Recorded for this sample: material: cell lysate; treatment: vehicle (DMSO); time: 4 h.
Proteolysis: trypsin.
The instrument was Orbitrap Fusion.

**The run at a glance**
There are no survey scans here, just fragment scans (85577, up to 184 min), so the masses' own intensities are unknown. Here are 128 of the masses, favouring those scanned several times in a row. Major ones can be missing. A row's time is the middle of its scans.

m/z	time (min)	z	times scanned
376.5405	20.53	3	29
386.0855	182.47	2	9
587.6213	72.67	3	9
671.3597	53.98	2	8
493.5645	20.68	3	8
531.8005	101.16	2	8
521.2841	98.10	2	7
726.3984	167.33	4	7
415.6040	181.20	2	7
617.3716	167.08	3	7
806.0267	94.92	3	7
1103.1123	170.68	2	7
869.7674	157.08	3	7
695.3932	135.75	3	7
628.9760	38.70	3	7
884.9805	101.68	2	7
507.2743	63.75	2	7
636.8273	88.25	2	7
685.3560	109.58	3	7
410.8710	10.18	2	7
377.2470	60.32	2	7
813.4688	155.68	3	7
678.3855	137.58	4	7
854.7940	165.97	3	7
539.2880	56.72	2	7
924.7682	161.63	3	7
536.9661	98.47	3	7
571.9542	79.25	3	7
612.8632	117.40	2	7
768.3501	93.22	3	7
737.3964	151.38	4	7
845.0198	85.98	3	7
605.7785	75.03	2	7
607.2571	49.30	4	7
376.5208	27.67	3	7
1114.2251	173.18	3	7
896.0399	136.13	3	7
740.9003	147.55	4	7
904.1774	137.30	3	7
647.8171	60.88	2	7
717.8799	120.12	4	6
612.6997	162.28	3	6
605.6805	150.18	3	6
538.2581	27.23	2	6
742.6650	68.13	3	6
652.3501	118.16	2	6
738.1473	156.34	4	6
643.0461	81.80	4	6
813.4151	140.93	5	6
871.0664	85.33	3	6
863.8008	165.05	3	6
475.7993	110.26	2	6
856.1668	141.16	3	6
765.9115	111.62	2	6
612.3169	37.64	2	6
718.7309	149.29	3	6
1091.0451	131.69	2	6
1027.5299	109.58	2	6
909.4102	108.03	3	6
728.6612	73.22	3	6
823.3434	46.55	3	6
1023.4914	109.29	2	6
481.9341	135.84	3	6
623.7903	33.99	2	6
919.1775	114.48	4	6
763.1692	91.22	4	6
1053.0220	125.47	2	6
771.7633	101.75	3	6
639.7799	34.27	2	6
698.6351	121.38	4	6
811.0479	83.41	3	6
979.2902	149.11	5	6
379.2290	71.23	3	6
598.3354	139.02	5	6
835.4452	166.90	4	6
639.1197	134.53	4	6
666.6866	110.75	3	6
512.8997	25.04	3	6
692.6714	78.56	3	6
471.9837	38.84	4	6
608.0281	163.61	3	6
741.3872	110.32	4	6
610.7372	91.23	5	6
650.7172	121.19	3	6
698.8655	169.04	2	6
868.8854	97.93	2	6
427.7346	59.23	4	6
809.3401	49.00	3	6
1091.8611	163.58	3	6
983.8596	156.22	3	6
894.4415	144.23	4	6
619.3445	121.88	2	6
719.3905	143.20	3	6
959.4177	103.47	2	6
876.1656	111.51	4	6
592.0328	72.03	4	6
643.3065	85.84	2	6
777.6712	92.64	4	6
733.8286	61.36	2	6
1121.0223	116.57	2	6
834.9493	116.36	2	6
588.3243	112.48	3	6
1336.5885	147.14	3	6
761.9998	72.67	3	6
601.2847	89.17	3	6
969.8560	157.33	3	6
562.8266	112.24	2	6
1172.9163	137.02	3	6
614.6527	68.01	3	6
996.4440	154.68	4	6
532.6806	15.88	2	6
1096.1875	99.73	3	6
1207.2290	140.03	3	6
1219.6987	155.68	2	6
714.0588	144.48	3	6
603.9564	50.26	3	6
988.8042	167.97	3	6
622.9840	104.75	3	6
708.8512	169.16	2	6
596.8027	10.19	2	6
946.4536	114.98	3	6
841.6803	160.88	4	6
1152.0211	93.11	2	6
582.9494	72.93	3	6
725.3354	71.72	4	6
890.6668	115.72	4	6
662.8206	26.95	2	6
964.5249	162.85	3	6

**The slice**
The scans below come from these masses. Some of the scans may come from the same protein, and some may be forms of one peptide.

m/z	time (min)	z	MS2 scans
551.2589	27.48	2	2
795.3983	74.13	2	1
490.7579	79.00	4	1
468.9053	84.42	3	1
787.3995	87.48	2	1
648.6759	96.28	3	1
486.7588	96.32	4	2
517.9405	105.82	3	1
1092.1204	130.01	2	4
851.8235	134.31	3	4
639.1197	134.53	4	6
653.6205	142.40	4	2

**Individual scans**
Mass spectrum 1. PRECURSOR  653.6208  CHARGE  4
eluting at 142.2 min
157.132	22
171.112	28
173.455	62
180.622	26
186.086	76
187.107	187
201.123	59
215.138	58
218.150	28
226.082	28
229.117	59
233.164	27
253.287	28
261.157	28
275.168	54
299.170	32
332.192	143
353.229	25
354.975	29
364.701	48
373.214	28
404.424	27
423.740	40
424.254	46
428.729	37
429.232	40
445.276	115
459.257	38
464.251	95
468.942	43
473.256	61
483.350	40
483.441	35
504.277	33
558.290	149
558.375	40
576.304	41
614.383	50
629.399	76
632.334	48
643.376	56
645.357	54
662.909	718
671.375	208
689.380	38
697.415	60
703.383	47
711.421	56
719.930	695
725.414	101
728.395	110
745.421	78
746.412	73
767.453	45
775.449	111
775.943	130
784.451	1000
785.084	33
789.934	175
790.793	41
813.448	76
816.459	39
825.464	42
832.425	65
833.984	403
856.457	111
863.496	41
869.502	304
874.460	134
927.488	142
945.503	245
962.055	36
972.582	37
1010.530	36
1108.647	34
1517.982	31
Marked peaks:
internal-LG	171.112
internal-GQ	186.086
y2-NH3	201.123
a2	215.138
y2	218.150
internal-VE	229.117
internal-FL-CO	233.164
internal-FL	261.157
y3	275.168
internal-LGQ	299.170
y4	332.192
internal-PVR	353.229
b6-H2O 2+	364.701
b7-H2O 2+	428.729
b3	429.232
y5	445.276
b8-H2O 2+	464.251
b8 2+	473.256
b4-H2O	558.290
b4	576.304
y12 2+	614.383
y7	629.399
y13 2+	662.909
b5-H2O	671.375
b5	689.380
y14-NH3 2+	711.421
y14 2+	719.930
b6-H2O	728.395
b6	746.412
y15-H2O 2+	775.449
y15-NH3 2+	775.943
y15 2+	784.451
y16-NH3 2+	825.464
y16 2+	833.984
b7-H2O	856.457
y17 2+	869.502
b7	874.460
b8-H2O	927.488
b8	945.503
y19 2+	962.055
y10	972.582
Suggested sequence: EIK[+58.0055]FLGQAVENPVRPFVAILGGAK
Confidence in the match: likely
From: Phosphoglycerate kinase (pgk, A0AA41K8E6, Enterocloster citroniae), if the peptide is right

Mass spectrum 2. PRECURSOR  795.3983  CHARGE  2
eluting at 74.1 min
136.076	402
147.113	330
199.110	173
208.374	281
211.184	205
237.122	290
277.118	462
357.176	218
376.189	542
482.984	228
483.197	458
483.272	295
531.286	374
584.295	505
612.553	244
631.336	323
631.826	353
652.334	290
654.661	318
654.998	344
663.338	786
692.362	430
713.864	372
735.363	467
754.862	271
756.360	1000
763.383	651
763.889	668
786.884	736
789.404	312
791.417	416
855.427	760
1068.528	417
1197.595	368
Marked peaks:
imm Y	136.076
y1	147.113
a2	237.122
b3-NH3	376.189
b10 2+	584.295
y11 2+	663.338
y6-CH4SO	692.362
y12 2+	713.864
b6	735.363
y6	756.360
precursor-NH3 2+	786.884
y7	855.427
y9	1068.528
y10	1197.595
Suggested sequence: YTKENVVGYLM[+15.9949]EK
Confidence in the match: near certain
From: Phosphoglycerate kinase (pgk, A0AA41K8E6, Enterocloster citroniae)

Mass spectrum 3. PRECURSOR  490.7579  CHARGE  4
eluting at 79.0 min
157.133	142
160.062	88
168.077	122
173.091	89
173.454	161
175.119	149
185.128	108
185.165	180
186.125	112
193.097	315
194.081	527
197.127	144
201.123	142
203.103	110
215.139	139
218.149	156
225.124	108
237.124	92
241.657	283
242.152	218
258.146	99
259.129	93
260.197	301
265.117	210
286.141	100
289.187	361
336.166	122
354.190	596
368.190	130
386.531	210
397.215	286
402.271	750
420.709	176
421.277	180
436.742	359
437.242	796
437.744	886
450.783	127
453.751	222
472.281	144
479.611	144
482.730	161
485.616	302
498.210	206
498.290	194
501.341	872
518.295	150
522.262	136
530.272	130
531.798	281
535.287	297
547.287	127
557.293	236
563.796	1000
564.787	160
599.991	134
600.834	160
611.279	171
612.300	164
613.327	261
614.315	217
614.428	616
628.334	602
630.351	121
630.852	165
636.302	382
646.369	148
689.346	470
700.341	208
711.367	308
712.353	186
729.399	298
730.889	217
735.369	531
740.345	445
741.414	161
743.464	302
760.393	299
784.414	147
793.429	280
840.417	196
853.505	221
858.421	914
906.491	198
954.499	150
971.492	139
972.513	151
Marked peaks:
a2	237.124
y2	260.197
b2	265.117
b6 2+	368.190
y6 2+	397.215
y7 2+	453.751
b4	522.262
y9-CH4SO 2+	531.798
y8 2+	535.287
y9 2+	563.796
y10 2+	613.327
b5	636.302
y5	646.369
y12-NH3 2+	711.367
b6	735.369
y13 2+	784.414
y7	906.491
Suggested sequence: YTKENVVGYLM[+15.9949]EKEIK
Confidence in the match: near certain
From: Phosphoglycerate kinase (pgk, A0AA41K8E6, Enterocloster citroniae)

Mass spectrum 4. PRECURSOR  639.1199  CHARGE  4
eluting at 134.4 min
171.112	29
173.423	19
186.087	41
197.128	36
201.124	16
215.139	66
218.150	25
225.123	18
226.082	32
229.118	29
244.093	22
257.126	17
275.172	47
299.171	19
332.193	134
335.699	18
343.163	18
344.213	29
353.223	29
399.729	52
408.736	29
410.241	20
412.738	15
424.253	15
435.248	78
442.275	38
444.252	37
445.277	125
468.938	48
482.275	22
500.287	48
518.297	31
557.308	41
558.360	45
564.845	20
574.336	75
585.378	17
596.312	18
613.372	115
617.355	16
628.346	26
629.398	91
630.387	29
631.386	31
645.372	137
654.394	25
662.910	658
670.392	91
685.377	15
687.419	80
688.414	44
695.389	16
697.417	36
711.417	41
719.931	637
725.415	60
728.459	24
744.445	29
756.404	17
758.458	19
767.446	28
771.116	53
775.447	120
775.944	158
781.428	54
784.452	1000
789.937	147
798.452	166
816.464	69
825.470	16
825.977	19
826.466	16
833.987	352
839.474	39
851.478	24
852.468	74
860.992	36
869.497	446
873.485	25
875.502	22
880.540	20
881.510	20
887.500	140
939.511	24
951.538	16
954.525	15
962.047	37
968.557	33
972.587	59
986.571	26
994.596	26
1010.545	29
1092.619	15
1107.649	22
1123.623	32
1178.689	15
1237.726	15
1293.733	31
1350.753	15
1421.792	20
Marked peaks:
internal-LG	171.112
internal-GQ	186.087
internal-PV	197.128
y2-NH3	201.124
a2	215.139
y2	218.150
b2-H2O	225.123
internal-EN-H2O	226.082
internal-VE	229.118
internal-EN	244.093
internal-GQA	257.126
y3	275.172
internal-LGQ	299.171
y4	332.193
b6-H2O 2+	335.699
internal-VEN	343.163
b3-H2O	353.223
b7-H2O 2+	399.729
b7 2+	408.736
b8-H2O 2+	435.248
y13 3+	442.275
b8 2+	444.252
y5	445.277
b4-H2O	500.287
b4	518.297
y6	558.360
y11 2+	564.845
b5-H2O	613.372
y7	629.398
b5	631.386
y13-NH3 2+	654.394
y13 2+	662.910
b6-H2O	670.392
y14-NH3 2+	711.417
y14 2+	719.931
y8	728.459
y22 3+	771.116
y15-H2O 2+	775.447
y15-NH3 2+	775.944
y15 2+	784.452
b7-H2O	798.452
b7	816.464
y16-NH3 2+	825.470
y16-NH3 2+ isotope	825.977
y16 2+	833.987
y17-NH3 2+	860.992
y17 2+	869.497
b8	887.500
b17-NH3 2+	954.525
y19 2+	962.047
b9-H2O	968.557
y10	972.587
b9	986.571
Suggested sequence: EIKFLGQAVENPVRPFVAILGGAK
Confidence in the match: near certain
From: Phosphoglycerate kinase (pgk, A0AA41K8E6, Enterocloster citroniae)

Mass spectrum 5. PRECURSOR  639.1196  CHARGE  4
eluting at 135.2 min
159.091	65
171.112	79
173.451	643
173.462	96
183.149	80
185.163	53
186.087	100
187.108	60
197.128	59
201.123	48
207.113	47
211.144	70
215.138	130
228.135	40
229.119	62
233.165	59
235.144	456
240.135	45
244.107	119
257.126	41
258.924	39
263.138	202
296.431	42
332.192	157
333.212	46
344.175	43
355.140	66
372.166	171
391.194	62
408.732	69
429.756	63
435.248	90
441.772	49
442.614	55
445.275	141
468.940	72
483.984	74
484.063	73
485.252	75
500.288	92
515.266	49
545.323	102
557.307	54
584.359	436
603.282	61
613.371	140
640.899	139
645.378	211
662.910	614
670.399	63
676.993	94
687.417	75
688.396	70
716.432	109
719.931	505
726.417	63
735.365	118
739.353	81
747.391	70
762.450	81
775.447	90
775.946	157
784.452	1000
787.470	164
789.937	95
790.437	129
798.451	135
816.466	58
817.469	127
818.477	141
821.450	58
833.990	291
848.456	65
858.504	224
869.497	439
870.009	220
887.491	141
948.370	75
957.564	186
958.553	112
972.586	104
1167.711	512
Same precursor as scan 4. Recurring here: that scan's y4, y5, y10, y13 2+, y14 2+, y15 2+, y16 2+ and y17 2+.
Marked peaks:
internal-LG	171.112
internal-GQ	186.087
internal-PV	197.128
y2-NH3	201.123
a2	215.138
internal-LGG	228.135
internal-VE	229.119
internal-GQA	257.126
y4	332.192
b7 2+	408.732
y9-NH3 2+	429.756
b8-H2O 2+	435.248
y5	445.275
b4-H2O	500.288
b5-H2O	613.371
y13 2+	662.910
b6-H2O	670.399
b6	688.396
y14 2+	719.931
y15-H2O 2+	775.447
y15-NH3 2+	775.946
y15 2+	784.452
b7-H2O	798.451
b7	816.466
y16 2+	833.990
y9-NH3	858.504
y17 2+	869.497
b8	887.491
y10	972.586
Suggested sequence: EIKFLGQAVENPVRPFVAILGGAK
Confidence in the match: very likely
From: Phosphoglycerate kinase (pgk, A0AA41K8E6, Enterocloster citroniae)

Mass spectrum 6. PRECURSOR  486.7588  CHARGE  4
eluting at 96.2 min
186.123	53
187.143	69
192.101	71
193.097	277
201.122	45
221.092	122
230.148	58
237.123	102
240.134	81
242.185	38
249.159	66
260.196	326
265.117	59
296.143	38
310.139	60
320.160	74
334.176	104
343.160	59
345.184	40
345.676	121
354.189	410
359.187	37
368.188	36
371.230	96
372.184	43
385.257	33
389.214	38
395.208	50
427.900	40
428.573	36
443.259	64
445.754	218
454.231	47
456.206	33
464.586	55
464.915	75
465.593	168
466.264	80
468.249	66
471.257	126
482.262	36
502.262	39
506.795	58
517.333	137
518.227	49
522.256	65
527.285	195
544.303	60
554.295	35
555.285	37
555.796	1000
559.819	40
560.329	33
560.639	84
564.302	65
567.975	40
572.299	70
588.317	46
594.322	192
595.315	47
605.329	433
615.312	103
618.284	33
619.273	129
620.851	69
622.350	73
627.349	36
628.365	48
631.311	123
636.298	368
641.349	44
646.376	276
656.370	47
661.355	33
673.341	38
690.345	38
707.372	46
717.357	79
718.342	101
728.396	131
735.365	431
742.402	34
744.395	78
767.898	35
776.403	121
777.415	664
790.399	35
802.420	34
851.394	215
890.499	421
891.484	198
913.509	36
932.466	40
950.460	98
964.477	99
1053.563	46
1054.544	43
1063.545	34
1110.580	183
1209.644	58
Relative to scan 3, the neutral mass is about 16.00 Da lighter. Shared peaks include scan 3's b2, b4, b5, b6, b6 2+, y2 and y5. Shifted by that mass, divided by the ion's charge: scan 3's y6 2+ to 389.214, y7 to 890.499, y7 2+ to 445.754, y8 2+ to 527.285, y9 2+ to 555.796.
Marked peaks:
internal-GY-CO	193.097
internal-GY	221.092
internal-TK	230.148
a2	237.123
y2-H2O	242.185
y2	260.196
b2	265.117
b5-NH3 2+	310.139
internal-VGY	320.160
internal-GYL	334.176
internal-ENV	343.160
b6 2+	368.188
y3-H2O	371.230
internal-KEN	372.184
y6 2+	389.214
y7 2+	445.754
internal-KENV	471.257
y4	517.333
internal-MEKE	518.227
b4	522.256
y8 2+	527.285
y9 2+	555.796
y14 3+	560.639
y15 3+	594.322
y10 2+	605.329
b5-H2O	618.284
b5-NH3	619.273
y5-H2O	628.365
b5	636.298
y5	646.376
a6	707.372
b6-H2O	717.357
b6-NH3	718.342
b6	735.365
y13-NH3 2+	767.898
y13 2+	776.403
y6	777.415
y7	890.499
y8	1053.563
y9	1110.580
y10	1209.644
Suggested sequence: YTKENVVGYLMEKEIK
Confidence in the match: near certain
From: Phosphoglycerate kinase (pgk, A0AA41K8E6, Enterocloster citroniae)

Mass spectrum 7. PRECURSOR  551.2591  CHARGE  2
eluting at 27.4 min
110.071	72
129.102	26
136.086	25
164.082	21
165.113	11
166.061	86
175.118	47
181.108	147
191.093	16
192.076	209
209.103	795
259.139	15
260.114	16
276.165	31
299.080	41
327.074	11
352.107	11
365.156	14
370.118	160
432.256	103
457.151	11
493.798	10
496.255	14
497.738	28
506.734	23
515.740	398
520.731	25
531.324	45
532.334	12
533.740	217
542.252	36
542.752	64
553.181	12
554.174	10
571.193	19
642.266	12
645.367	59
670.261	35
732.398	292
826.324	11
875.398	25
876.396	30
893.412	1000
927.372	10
Marked peaks:
imm H	110.071
y1	175.118
a2	181.108
b2-H2O	191.093
b2	209.103
y2-NH3	259.139
y2	276.165
internal-HC[+58.0055]	299.080
b3-H2O	352.107
b3	370.118
y4	432.256
b4	457.151
y9-H2O 2+	506.734
y9 2+	515.740
y5	531.324
precursor-H2O 2+	542.252
b5-H2O	553.181
b5	571.193
a6	642.266
y6	645.367
b6	670.261
y7	732.398
y8-H2O	875.398
y8	893.412
Suggested sequence: AHC[+58.0055]SNVGVTR
Confidence in the match: very likely
From: Phosphoglycerate kinase (pgk, A0AA41K8E6, Enterocloster citroniae)

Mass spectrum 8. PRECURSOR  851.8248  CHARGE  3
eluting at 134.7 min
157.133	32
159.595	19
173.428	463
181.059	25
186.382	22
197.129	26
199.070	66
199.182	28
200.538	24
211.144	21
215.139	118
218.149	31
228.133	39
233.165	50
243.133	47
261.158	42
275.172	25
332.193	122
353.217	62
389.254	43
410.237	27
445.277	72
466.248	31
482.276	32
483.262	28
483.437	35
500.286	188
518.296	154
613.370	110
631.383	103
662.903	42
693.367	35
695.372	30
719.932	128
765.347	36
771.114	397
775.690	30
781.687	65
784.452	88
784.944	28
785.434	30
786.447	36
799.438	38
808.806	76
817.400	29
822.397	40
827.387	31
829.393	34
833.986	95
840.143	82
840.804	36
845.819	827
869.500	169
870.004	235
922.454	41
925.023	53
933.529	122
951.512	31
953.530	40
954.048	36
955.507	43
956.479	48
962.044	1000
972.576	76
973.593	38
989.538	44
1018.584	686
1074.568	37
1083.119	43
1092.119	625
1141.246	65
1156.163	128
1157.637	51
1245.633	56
The same neutral mass as scan 4, at another charge and at about the same time. Shared peaks include scan 4's y10, y13 2+, y14 2+, y15 2+, y16 2+, y17 2+, y19 2+ and y22 3+.
Marked peaks:
internal-PV	197.129
a2	215.139
y2	218.149
internal-LGG	228.133
internal-FL-CO	233.165
b2	243.133
internal-FL	261.158
y3	275.172
y4	332.193
b3-H2O	353.217
internal-IKF	389.254
y5	445.277
b4-H2O	500.286
b4	518.296
b5-H2O	613.370
b5	631.383
y13 2+	662.903
y14 2+	719.932
y22 3+	771.114
y15 2+	784.452
b7-NH3	799.438
y23 3+	808.806
y16 2+	833.986
precursor-H2O 3+	845.819
y17 2+	869.500
y17 2+ isotope	870.004
y18-NH3 2+	925.023
y18 2+	933.529
y19-NH3 2+	953.530
b17-H2O 2+	954.048
y19 2+	962.044
y10	972.576
b18-H2O 2+	989.538
y20 2+	1018.584
y21-H2O 2+	1083.119
y21 2+	1092.119
y22 2+	1156.163
Suggested sequence: EIKFLGQAVENPVRPFVAILGGAK
Confidence in the match: near certain
From: Phosphoglycerate kinase (pgk, A0AA41K8E6, Enterocloster citroniae)

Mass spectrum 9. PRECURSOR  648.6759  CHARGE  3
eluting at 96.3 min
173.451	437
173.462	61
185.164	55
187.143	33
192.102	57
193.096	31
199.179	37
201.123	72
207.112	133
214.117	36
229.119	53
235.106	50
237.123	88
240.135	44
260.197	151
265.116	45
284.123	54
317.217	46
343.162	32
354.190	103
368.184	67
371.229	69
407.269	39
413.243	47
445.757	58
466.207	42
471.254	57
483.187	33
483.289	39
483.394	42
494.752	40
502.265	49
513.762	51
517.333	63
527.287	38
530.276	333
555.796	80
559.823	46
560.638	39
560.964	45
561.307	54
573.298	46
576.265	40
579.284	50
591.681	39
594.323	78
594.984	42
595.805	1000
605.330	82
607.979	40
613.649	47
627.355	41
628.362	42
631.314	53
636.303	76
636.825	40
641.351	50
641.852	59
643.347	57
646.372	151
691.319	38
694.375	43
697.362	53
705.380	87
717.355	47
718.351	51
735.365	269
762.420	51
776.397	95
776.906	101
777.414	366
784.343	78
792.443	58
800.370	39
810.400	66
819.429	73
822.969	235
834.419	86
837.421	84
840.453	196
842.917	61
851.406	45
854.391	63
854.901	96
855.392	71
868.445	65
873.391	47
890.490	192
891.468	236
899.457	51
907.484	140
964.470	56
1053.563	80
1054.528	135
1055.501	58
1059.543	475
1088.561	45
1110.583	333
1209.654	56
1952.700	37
Same neutral mass as scan 6, at another charge and at about the same time. Recurring here: scan 6's y8 2+, y9, y9 2+, y10, y10 2+, y13 2+, y14 3+ and y15 3+.
Marked peaks:
a2	237.123
y2	260.197
b2	265.116
internal-ENV	343.162
b6 2+	368.184
y3-H2O	371.229
y7 2+	445.757
internal-KENV	471.254
internal-LMEK	502.265
y4	517.333
y8 2+	527.287
y9 2+	555.796
y14 3+	560.638
y15 3+	594.323
y10 2+	605.330
y5-H2O	628.362
b5	636.303
y5	646.372
b6-H2O	717.355
b6-NH3	718.351
b6	735.365
y13 2+	776.397
y13 2+ isotope	776.906
y6	777.414
b7	834.419
y14 2+	840.453
b14 2+	842.917
y7	890.490
b8	891.468
b15 2+	899.457
y8	1053.563
b9	1054.528
y9	1110.583
y10	1209.654
Suggested sequence: YTKENVVGYLMEKEIK
Confidence in the match: near certain
From: Phosphoglycerate kinase (pgk, A0AA41K8E6, Enterocloster citroniae)

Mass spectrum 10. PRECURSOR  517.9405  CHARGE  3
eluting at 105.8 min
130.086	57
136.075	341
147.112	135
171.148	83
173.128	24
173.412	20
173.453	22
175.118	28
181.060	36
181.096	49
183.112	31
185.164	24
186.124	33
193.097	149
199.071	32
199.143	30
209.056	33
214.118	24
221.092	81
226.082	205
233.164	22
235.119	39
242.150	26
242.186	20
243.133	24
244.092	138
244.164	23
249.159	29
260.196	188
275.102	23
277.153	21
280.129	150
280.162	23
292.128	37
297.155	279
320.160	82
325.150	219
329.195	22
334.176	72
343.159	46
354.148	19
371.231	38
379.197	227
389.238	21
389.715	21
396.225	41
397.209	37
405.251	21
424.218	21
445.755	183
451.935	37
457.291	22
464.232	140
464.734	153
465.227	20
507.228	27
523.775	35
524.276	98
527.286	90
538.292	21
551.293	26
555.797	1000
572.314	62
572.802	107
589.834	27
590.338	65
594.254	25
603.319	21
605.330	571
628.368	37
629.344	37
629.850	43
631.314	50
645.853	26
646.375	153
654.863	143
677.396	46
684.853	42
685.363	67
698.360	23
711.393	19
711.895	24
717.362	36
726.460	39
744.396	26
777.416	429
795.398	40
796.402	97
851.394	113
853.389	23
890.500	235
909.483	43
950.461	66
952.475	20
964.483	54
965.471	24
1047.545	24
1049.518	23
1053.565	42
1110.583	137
Relative to scan 9, the neutral mass is about 392.21 Da lighter. Recurring here: that scan's y6, y7, y7 2+, y8, y8 2+, y9, y9 2+ and y10 2+. Shifted by that mass: scan 9's b5 to 244.092 (b2 here), b6 to 343.159 (b3 here).
Marked peaks:
y1-NH3	130.086
imm Y	136.075
y1	147.112
internal-VV-CO	171.148
internal-NV-CO	186.124
internal-GY-CO	193.097
internal-VV	199.143
internal-NV	214.118
internal-GY	221.092
b2-H2O	226.082
y2-H2O	242.186
internal-EI	243.133
b2	244.092
internal-YL-CO	249.159
y2	260.196
internal-YL	277.153
internal-VGY	320.160
b3-H2O	325.150
internal-GYL	334.176
b3	343.159
y3-H2O	371.231
y3	389.238
b4-H2O	424.218
y7 2+	445.755
y8 2+	527.286
y9 2+	555.797
y10 2+	605.330
y5-H2O	628.368
y5-NH3	629.344
y11-H2O 2+	645.853
y5	646.375
y11 2+	654.863
y6	777.416
y7	890.500
y8	1053.565
y9	1110.583
Suggested sequence: ENVVGYLMEKEIK
Confidence in the match: near certain
From: Phosphoglycerate kinase (pgk, A0AA41K8E6, Enterocloster citroniae)

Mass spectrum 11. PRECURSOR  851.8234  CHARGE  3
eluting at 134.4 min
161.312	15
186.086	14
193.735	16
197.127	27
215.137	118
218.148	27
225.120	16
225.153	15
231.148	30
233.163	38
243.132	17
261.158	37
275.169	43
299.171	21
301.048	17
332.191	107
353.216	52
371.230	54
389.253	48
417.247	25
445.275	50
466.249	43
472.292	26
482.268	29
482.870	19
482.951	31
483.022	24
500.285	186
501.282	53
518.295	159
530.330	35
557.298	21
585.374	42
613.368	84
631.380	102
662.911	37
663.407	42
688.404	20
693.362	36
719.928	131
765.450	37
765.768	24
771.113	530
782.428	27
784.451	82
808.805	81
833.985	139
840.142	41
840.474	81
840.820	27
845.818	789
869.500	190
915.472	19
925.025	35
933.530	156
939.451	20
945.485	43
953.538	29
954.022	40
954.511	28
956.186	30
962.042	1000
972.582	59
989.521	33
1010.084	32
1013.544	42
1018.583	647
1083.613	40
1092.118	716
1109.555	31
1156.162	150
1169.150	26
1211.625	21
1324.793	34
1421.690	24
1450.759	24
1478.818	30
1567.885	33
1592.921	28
The same neutral mass as scan 5, in a different charge state. Shared peaks include that scan's y4, y5, y10, y13 2+, y14 2+, y15 2+, y16 2+ and y17 2+.
Marked peaks:
internal-GQ	186.086
internal-PV	197.127
a2	215.137
y2	218.148
b2-H2O	225.120
internal-FL-CO	233.163
b2	243.132
internal-FL	261.158
y3	275.169
internal-LGQ	299.171
y4	332.191
b3-H2O	353.216
b3	371.230
internal-IKF	389.253
y5	445.275
b4-H2O	500.285
b4	518.295
b5-H2O	613.368
b5	631.380
y13 2+	662.911
b6	688.404
y14 2+	719.928
y22 3+	771.113
b14-H2O 2+	782.428
y15 2+	784.451
y23 3+	808.805
y16 2+	833.985
precursor-H2O 3+	845.818
y17 2+	869.500
y18-NH3 2+	925.025
y18 2+	933.530
y19-NH3 2+	953.538
b17-H2O 2+	954.022
b17-NH3 2+	954.511
y19 2+	962.042
y10	972.582
y20-NH3 2+	1010.084
y20 2+	1018.583
y21-NH3 2+	1083.613
y21 2+	1092.118
y22 2+	1156.162
b11-H2O	1211.625
y13	1324.793
y15	1567.885
Suggested sequence: EIKFLGQAVENPVRPFVAILGGAK
Confidence in the match: near certain
From: Phosphoglycerate kinase (pgk, A0AA41K8E6, Enterocloster citroniae)

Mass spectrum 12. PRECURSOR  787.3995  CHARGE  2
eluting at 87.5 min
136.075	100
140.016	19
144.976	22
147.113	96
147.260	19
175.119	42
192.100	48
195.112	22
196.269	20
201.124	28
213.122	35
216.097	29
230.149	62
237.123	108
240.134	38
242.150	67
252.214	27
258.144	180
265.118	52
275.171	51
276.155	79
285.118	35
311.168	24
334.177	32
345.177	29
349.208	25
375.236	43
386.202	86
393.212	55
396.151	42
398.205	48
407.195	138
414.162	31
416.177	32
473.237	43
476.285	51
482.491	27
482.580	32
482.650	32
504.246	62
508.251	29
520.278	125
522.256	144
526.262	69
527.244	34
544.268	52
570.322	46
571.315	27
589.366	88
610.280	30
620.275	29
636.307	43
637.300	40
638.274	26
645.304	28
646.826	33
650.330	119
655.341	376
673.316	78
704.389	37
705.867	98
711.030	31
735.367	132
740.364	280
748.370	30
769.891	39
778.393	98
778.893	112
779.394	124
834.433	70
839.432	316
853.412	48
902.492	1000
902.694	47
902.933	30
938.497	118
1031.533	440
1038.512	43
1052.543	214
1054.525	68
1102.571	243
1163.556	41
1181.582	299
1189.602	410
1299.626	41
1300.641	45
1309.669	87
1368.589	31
Relative to scan 2, the neutral mass is about 16.00 Da lighter. The peaks in common include that scan's b6 and y1. Moved by the same mass, divided by the ion's charge: scan 2's y6 to 740.364, y7 to 839.432, y9 to 1052.543, y10 to 1181.582, y11 2+ to 655.341.
Marked peaks:
imm Y	136.075
y1	147.113
internal-TK	230.149
a2	237.123
y2-H2O	258.144
b2	265.118
y2	276.155
internal-GYL	334.177
b3	393.212
y3	407.195
b4-H2O	504.246
y4	520.278
b4	522.256
y11-NH3 2+	646.826
y11 2+	655.341
y12 2+	705.867
b6	735.367
y6	740.364
precursor-H2O 2+	778.393
precursor-NH3 2+	778.893
precursor-NH3 2+ isotope	779.394
b7	834.433
y7	839.432
y8	938.497
y9	1052.543
b9	1054.525
y10	1181.582
y11	1309.669
Suggested sequence: YTKENVVGYLMEK
Confidence in the match: near certain
From: Phosphoglycerate kinase (pgk, A0AA41K8E6, Enterocloster citroniae)
Probably mixed in: SGLQSAEPTDLTSIR [z=2] - y1 175.119, y3 375.236, b4 386.202, b5 473.237, y4 476.285, b6 544.268, y5 589.366, b7 673.316, y6 704.389, y8 902.492, y9 1031.533, y10 1102.571, y11 1189.602

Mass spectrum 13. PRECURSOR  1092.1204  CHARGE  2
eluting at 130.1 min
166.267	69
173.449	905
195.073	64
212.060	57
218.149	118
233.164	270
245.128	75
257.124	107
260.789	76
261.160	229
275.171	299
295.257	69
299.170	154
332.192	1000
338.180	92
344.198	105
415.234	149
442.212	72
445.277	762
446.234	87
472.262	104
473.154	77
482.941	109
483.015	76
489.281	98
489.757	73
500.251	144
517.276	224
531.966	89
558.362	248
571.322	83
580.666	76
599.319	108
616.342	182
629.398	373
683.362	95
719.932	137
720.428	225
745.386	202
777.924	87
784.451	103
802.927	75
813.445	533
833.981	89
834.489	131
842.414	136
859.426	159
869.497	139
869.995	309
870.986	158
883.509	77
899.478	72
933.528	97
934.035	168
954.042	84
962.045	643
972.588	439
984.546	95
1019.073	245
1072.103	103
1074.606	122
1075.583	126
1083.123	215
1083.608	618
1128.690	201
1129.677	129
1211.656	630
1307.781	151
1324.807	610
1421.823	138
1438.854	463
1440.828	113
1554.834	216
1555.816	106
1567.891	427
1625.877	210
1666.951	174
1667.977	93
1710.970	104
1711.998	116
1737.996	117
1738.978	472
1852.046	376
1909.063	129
Compared with scan 11, the neutral mass is about 370.22 Da lighter. Shared peaks include scan 11's y13, y14 2+, y15, y15 2+, y16 2+, y17 2+, y18 2+ and y19 2+. Shifted by that mass: scan 11's b5 to 261.160 (b2 here).
Marked peaks:
y2	218.149
a2	233.164
internal-PF	245.128
internal-GQA	257.124
b2	261.160
y3	275.171
internal-LGQ	299.170
y4	332.192
internal-PFV	344.198
internal-PFVA	415.234
y5	445.277
b4	446.234
a5	489.281
b5-NH3	500.251
b5	517.276
y6	558.362
b6-NH3	599.319
b6	616.342
y7	629.398
y14 2+	719.932
y14 2+ isotope	720.428
b7	745.386
b14 2+	777.924
y15 2+	784.451
b15 2+	813.445
y16 2+	833.981
y16 2+ isotope	834.489
b8-NH3	842.414
b8	859.426
y17 2+	869.497
b16 2+	869.995
y18 2+	933.528
y18 2+ isotope	934.035
y19 2+	962.045
y10	972.588
b20 2+	1019.073
precursor-H2O 2+	1083.123
precursor-NH3 2+	1083.608
y11	1128.690
b11	1211.656
y13-NH3	1307.781
y13	1324.807
y14-NH3	1421.823
y14	1438.854
b14	1554.834
y15	1567.891
b15	1625.877
y16	1666.951
a16	1710.970
y17	1737.996
b16	1738.978
b17	1852.046
b18	1909.063
Suggested sequence: FLGQAVENPVRPFVAILGGAK
Confidence in the match: near certain
From: Phosphoglycerate kinase (pgk, A0AA41K8E6, Enterocloster citroniae)

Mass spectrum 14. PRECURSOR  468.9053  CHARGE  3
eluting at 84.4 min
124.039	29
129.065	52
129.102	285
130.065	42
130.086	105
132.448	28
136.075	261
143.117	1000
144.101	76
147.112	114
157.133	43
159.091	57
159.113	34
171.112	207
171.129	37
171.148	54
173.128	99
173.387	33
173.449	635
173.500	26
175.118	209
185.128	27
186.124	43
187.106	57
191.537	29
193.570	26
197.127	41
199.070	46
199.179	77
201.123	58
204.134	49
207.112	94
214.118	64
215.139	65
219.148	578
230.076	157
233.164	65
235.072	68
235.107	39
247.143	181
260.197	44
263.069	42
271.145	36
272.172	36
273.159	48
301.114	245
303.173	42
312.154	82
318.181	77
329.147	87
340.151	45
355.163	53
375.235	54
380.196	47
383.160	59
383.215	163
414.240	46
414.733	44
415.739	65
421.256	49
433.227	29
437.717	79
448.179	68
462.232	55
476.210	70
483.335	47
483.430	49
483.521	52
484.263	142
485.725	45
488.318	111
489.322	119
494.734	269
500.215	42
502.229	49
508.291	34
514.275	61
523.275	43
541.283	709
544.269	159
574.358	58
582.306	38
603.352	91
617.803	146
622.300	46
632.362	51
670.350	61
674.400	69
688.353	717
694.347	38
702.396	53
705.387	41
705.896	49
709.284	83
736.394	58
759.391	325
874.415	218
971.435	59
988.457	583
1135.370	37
Marked peaks:
a2	143.117
b2	171.112
y1	175.118
internal-VN-CO	186.124
internal-VN	214.118
internal-FV-CO	219.148
internal-ND	230.076
internal-FV	247.143
y5 2+	271.145
internal-NDA	301.114
b3	318.181
internal-VND	329.147
y7 2+	380.196
y3	383.215
y8 2+	437.717
internal-NDAF	448.179
internal-FVND	476.210
y4	484.263
y9-H2O 2+	485.725
y9 2+	494.734
y5-H2O	523.275
y5	541.283
y10 2+	544.269
y11 2+	617.803
y6-H2O	670.350
y6	688.353
y7	759.391
y8	874.415
y9-NH3	971.435
y9	988.457
Suggested sequence: GIFVNDAFGTAHR
Confidence in the match: near certain
From: Phosphoglycerate kinase (pgk, A0AA41K8E6, Enterocloster citroniae)

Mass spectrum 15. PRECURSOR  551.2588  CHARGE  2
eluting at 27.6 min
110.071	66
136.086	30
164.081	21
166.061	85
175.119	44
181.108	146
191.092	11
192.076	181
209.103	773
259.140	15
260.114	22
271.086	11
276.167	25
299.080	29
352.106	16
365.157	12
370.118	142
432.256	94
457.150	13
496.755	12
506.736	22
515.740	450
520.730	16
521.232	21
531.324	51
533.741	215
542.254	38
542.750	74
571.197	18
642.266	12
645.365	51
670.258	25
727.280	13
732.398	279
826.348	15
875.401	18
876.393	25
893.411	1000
The same precursor as scan 7 and at about the same time. Recurring here: scan 7's y1, y2, y4, y5, y6, y7, y8 and y9 2+.
Marked peaks:
imm H	110.071
y1	175.119
a2	181.108
b2-H2O	191.092
b2	209.103
y2-NH3	259.140
internal-HC[+58.0055]-CO	271.086
y2	276.167
internal-HC[+58.0055]	299.080
b3-H2O	352.106
b3	370.118
y4	432.256
b4	457.150
y9-H2O 2+	506.736
y9 2+	515.740
y5	531.324
precursor-H2O 2+	542.254
precursor-NH3 2+	542.750
b5	571.197
a6	642.266
y6	645.365
b6	670.258
b7	727.280
y7	732.398
b8	826.348
y8-H2O	875.401
y8-NH3	876.393
y8	893.411
Suggested sequence: AHC[+58.0055]SNVGVTR
Confidence in the match: very likely
From: Phosphoglycerate kinase (pgk, A0AA41K8E6, Enterocloster citroniae)

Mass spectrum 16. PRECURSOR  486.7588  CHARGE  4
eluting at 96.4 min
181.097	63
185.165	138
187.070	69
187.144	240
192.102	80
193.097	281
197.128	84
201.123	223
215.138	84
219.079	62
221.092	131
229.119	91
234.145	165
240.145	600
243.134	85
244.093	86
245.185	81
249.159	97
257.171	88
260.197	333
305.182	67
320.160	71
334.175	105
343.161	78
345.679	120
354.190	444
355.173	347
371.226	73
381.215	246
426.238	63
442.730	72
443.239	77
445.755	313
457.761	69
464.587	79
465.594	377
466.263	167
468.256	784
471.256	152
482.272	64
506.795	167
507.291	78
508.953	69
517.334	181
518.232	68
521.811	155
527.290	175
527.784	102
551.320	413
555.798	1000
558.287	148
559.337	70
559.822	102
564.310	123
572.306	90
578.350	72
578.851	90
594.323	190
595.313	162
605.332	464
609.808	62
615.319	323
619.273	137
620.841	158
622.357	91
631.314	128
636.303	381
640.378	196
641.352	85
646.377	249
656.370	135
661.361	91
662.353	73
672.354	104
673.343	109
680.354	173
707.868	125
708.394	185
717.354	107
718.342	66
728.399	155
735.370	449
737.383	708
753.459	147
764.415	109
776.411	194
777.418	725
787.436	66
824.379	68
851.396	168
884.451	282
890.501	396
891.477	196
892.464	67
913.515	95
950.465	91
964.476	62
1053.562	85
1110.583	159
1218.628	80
Same precursor as scan 6 and at about the same time. The peaks in common include that scan's y7 2+, y8, y8 2+, y9, y9 2+, y10 2+, y13 2+ and y15 3+.
Marked peaks:
y2	260.197
internal-VGY	320.160
internal-GYL	334.175
internal-ENV	343.161
y3-H2O	371.226
y7 2+	445.755
internal-KENV	471.256
y4	517.334
internal-MEKE	518.232
y8 2+	527.290
y9 2+	555.798
y15 3+	594.323
y10 2+	605.332
b5-NH3	619.273
b5	636.303
y5	646.377
b6-H2O	717.354
b6-NH3	718.342
b6	735.370
y13 2+	776.411
y6	777.418
y7	890.501
y8	1053.562
y9	1110.583
Suggested sequence: YTKENVVGYLMEKEIK
Confidence in the match: near certain
From: Phosphoglycerate kinase (pgk, A0AA41K8E6, Enterocloster citroniae)

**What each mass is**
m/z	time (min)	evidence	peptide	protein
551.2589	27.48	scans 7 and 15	AHC[+58.0055]SNVGVTR	pgk
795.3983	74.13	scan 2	YTKENVVGYLM[+15.9949]EK	pgk
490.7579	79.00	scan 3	YTKENVVGYLM[+15.9949]EKEIK	pgk
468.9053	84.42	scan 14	GIFVNDAFGTAHR	pgk
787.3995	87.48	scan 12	YTKENVVGYLMEK	pgk
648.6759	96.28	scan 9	YTKENVVGYLMEKEIK	pgk
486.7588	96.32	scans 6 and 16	YTKENVVGYLMEKEIK	pgk
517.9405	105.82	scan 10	ENVVGYLMEKEIK	pgk
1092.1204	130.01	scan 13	FLGQAVENPVRPFVAILGGAK	pgk
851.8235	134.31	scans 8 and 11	EIKFLGQAVENPVRPFVAILGGAK	pgk
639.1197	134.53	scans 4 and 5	EIKFLGQAVENPVRPFVAILGGAK	pgk
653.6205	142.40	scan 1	EIK[+58.0055]FLGQAVENPVRPFVAILGGAK (uncertain)	pgk, if the peptide is right

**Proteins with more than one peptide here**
- Scans 2, 3, 4, 5, 6, 7, 8, 9, 10, 11, 12, 13, 14, 15 and 16: 7 peptides of Phosphoglycerate kinase (pgk, A0AA41K8E6, Enterocloster citroniae). These scans cover residues 150-209 of its 405 residues. Scan 1 may belong here too.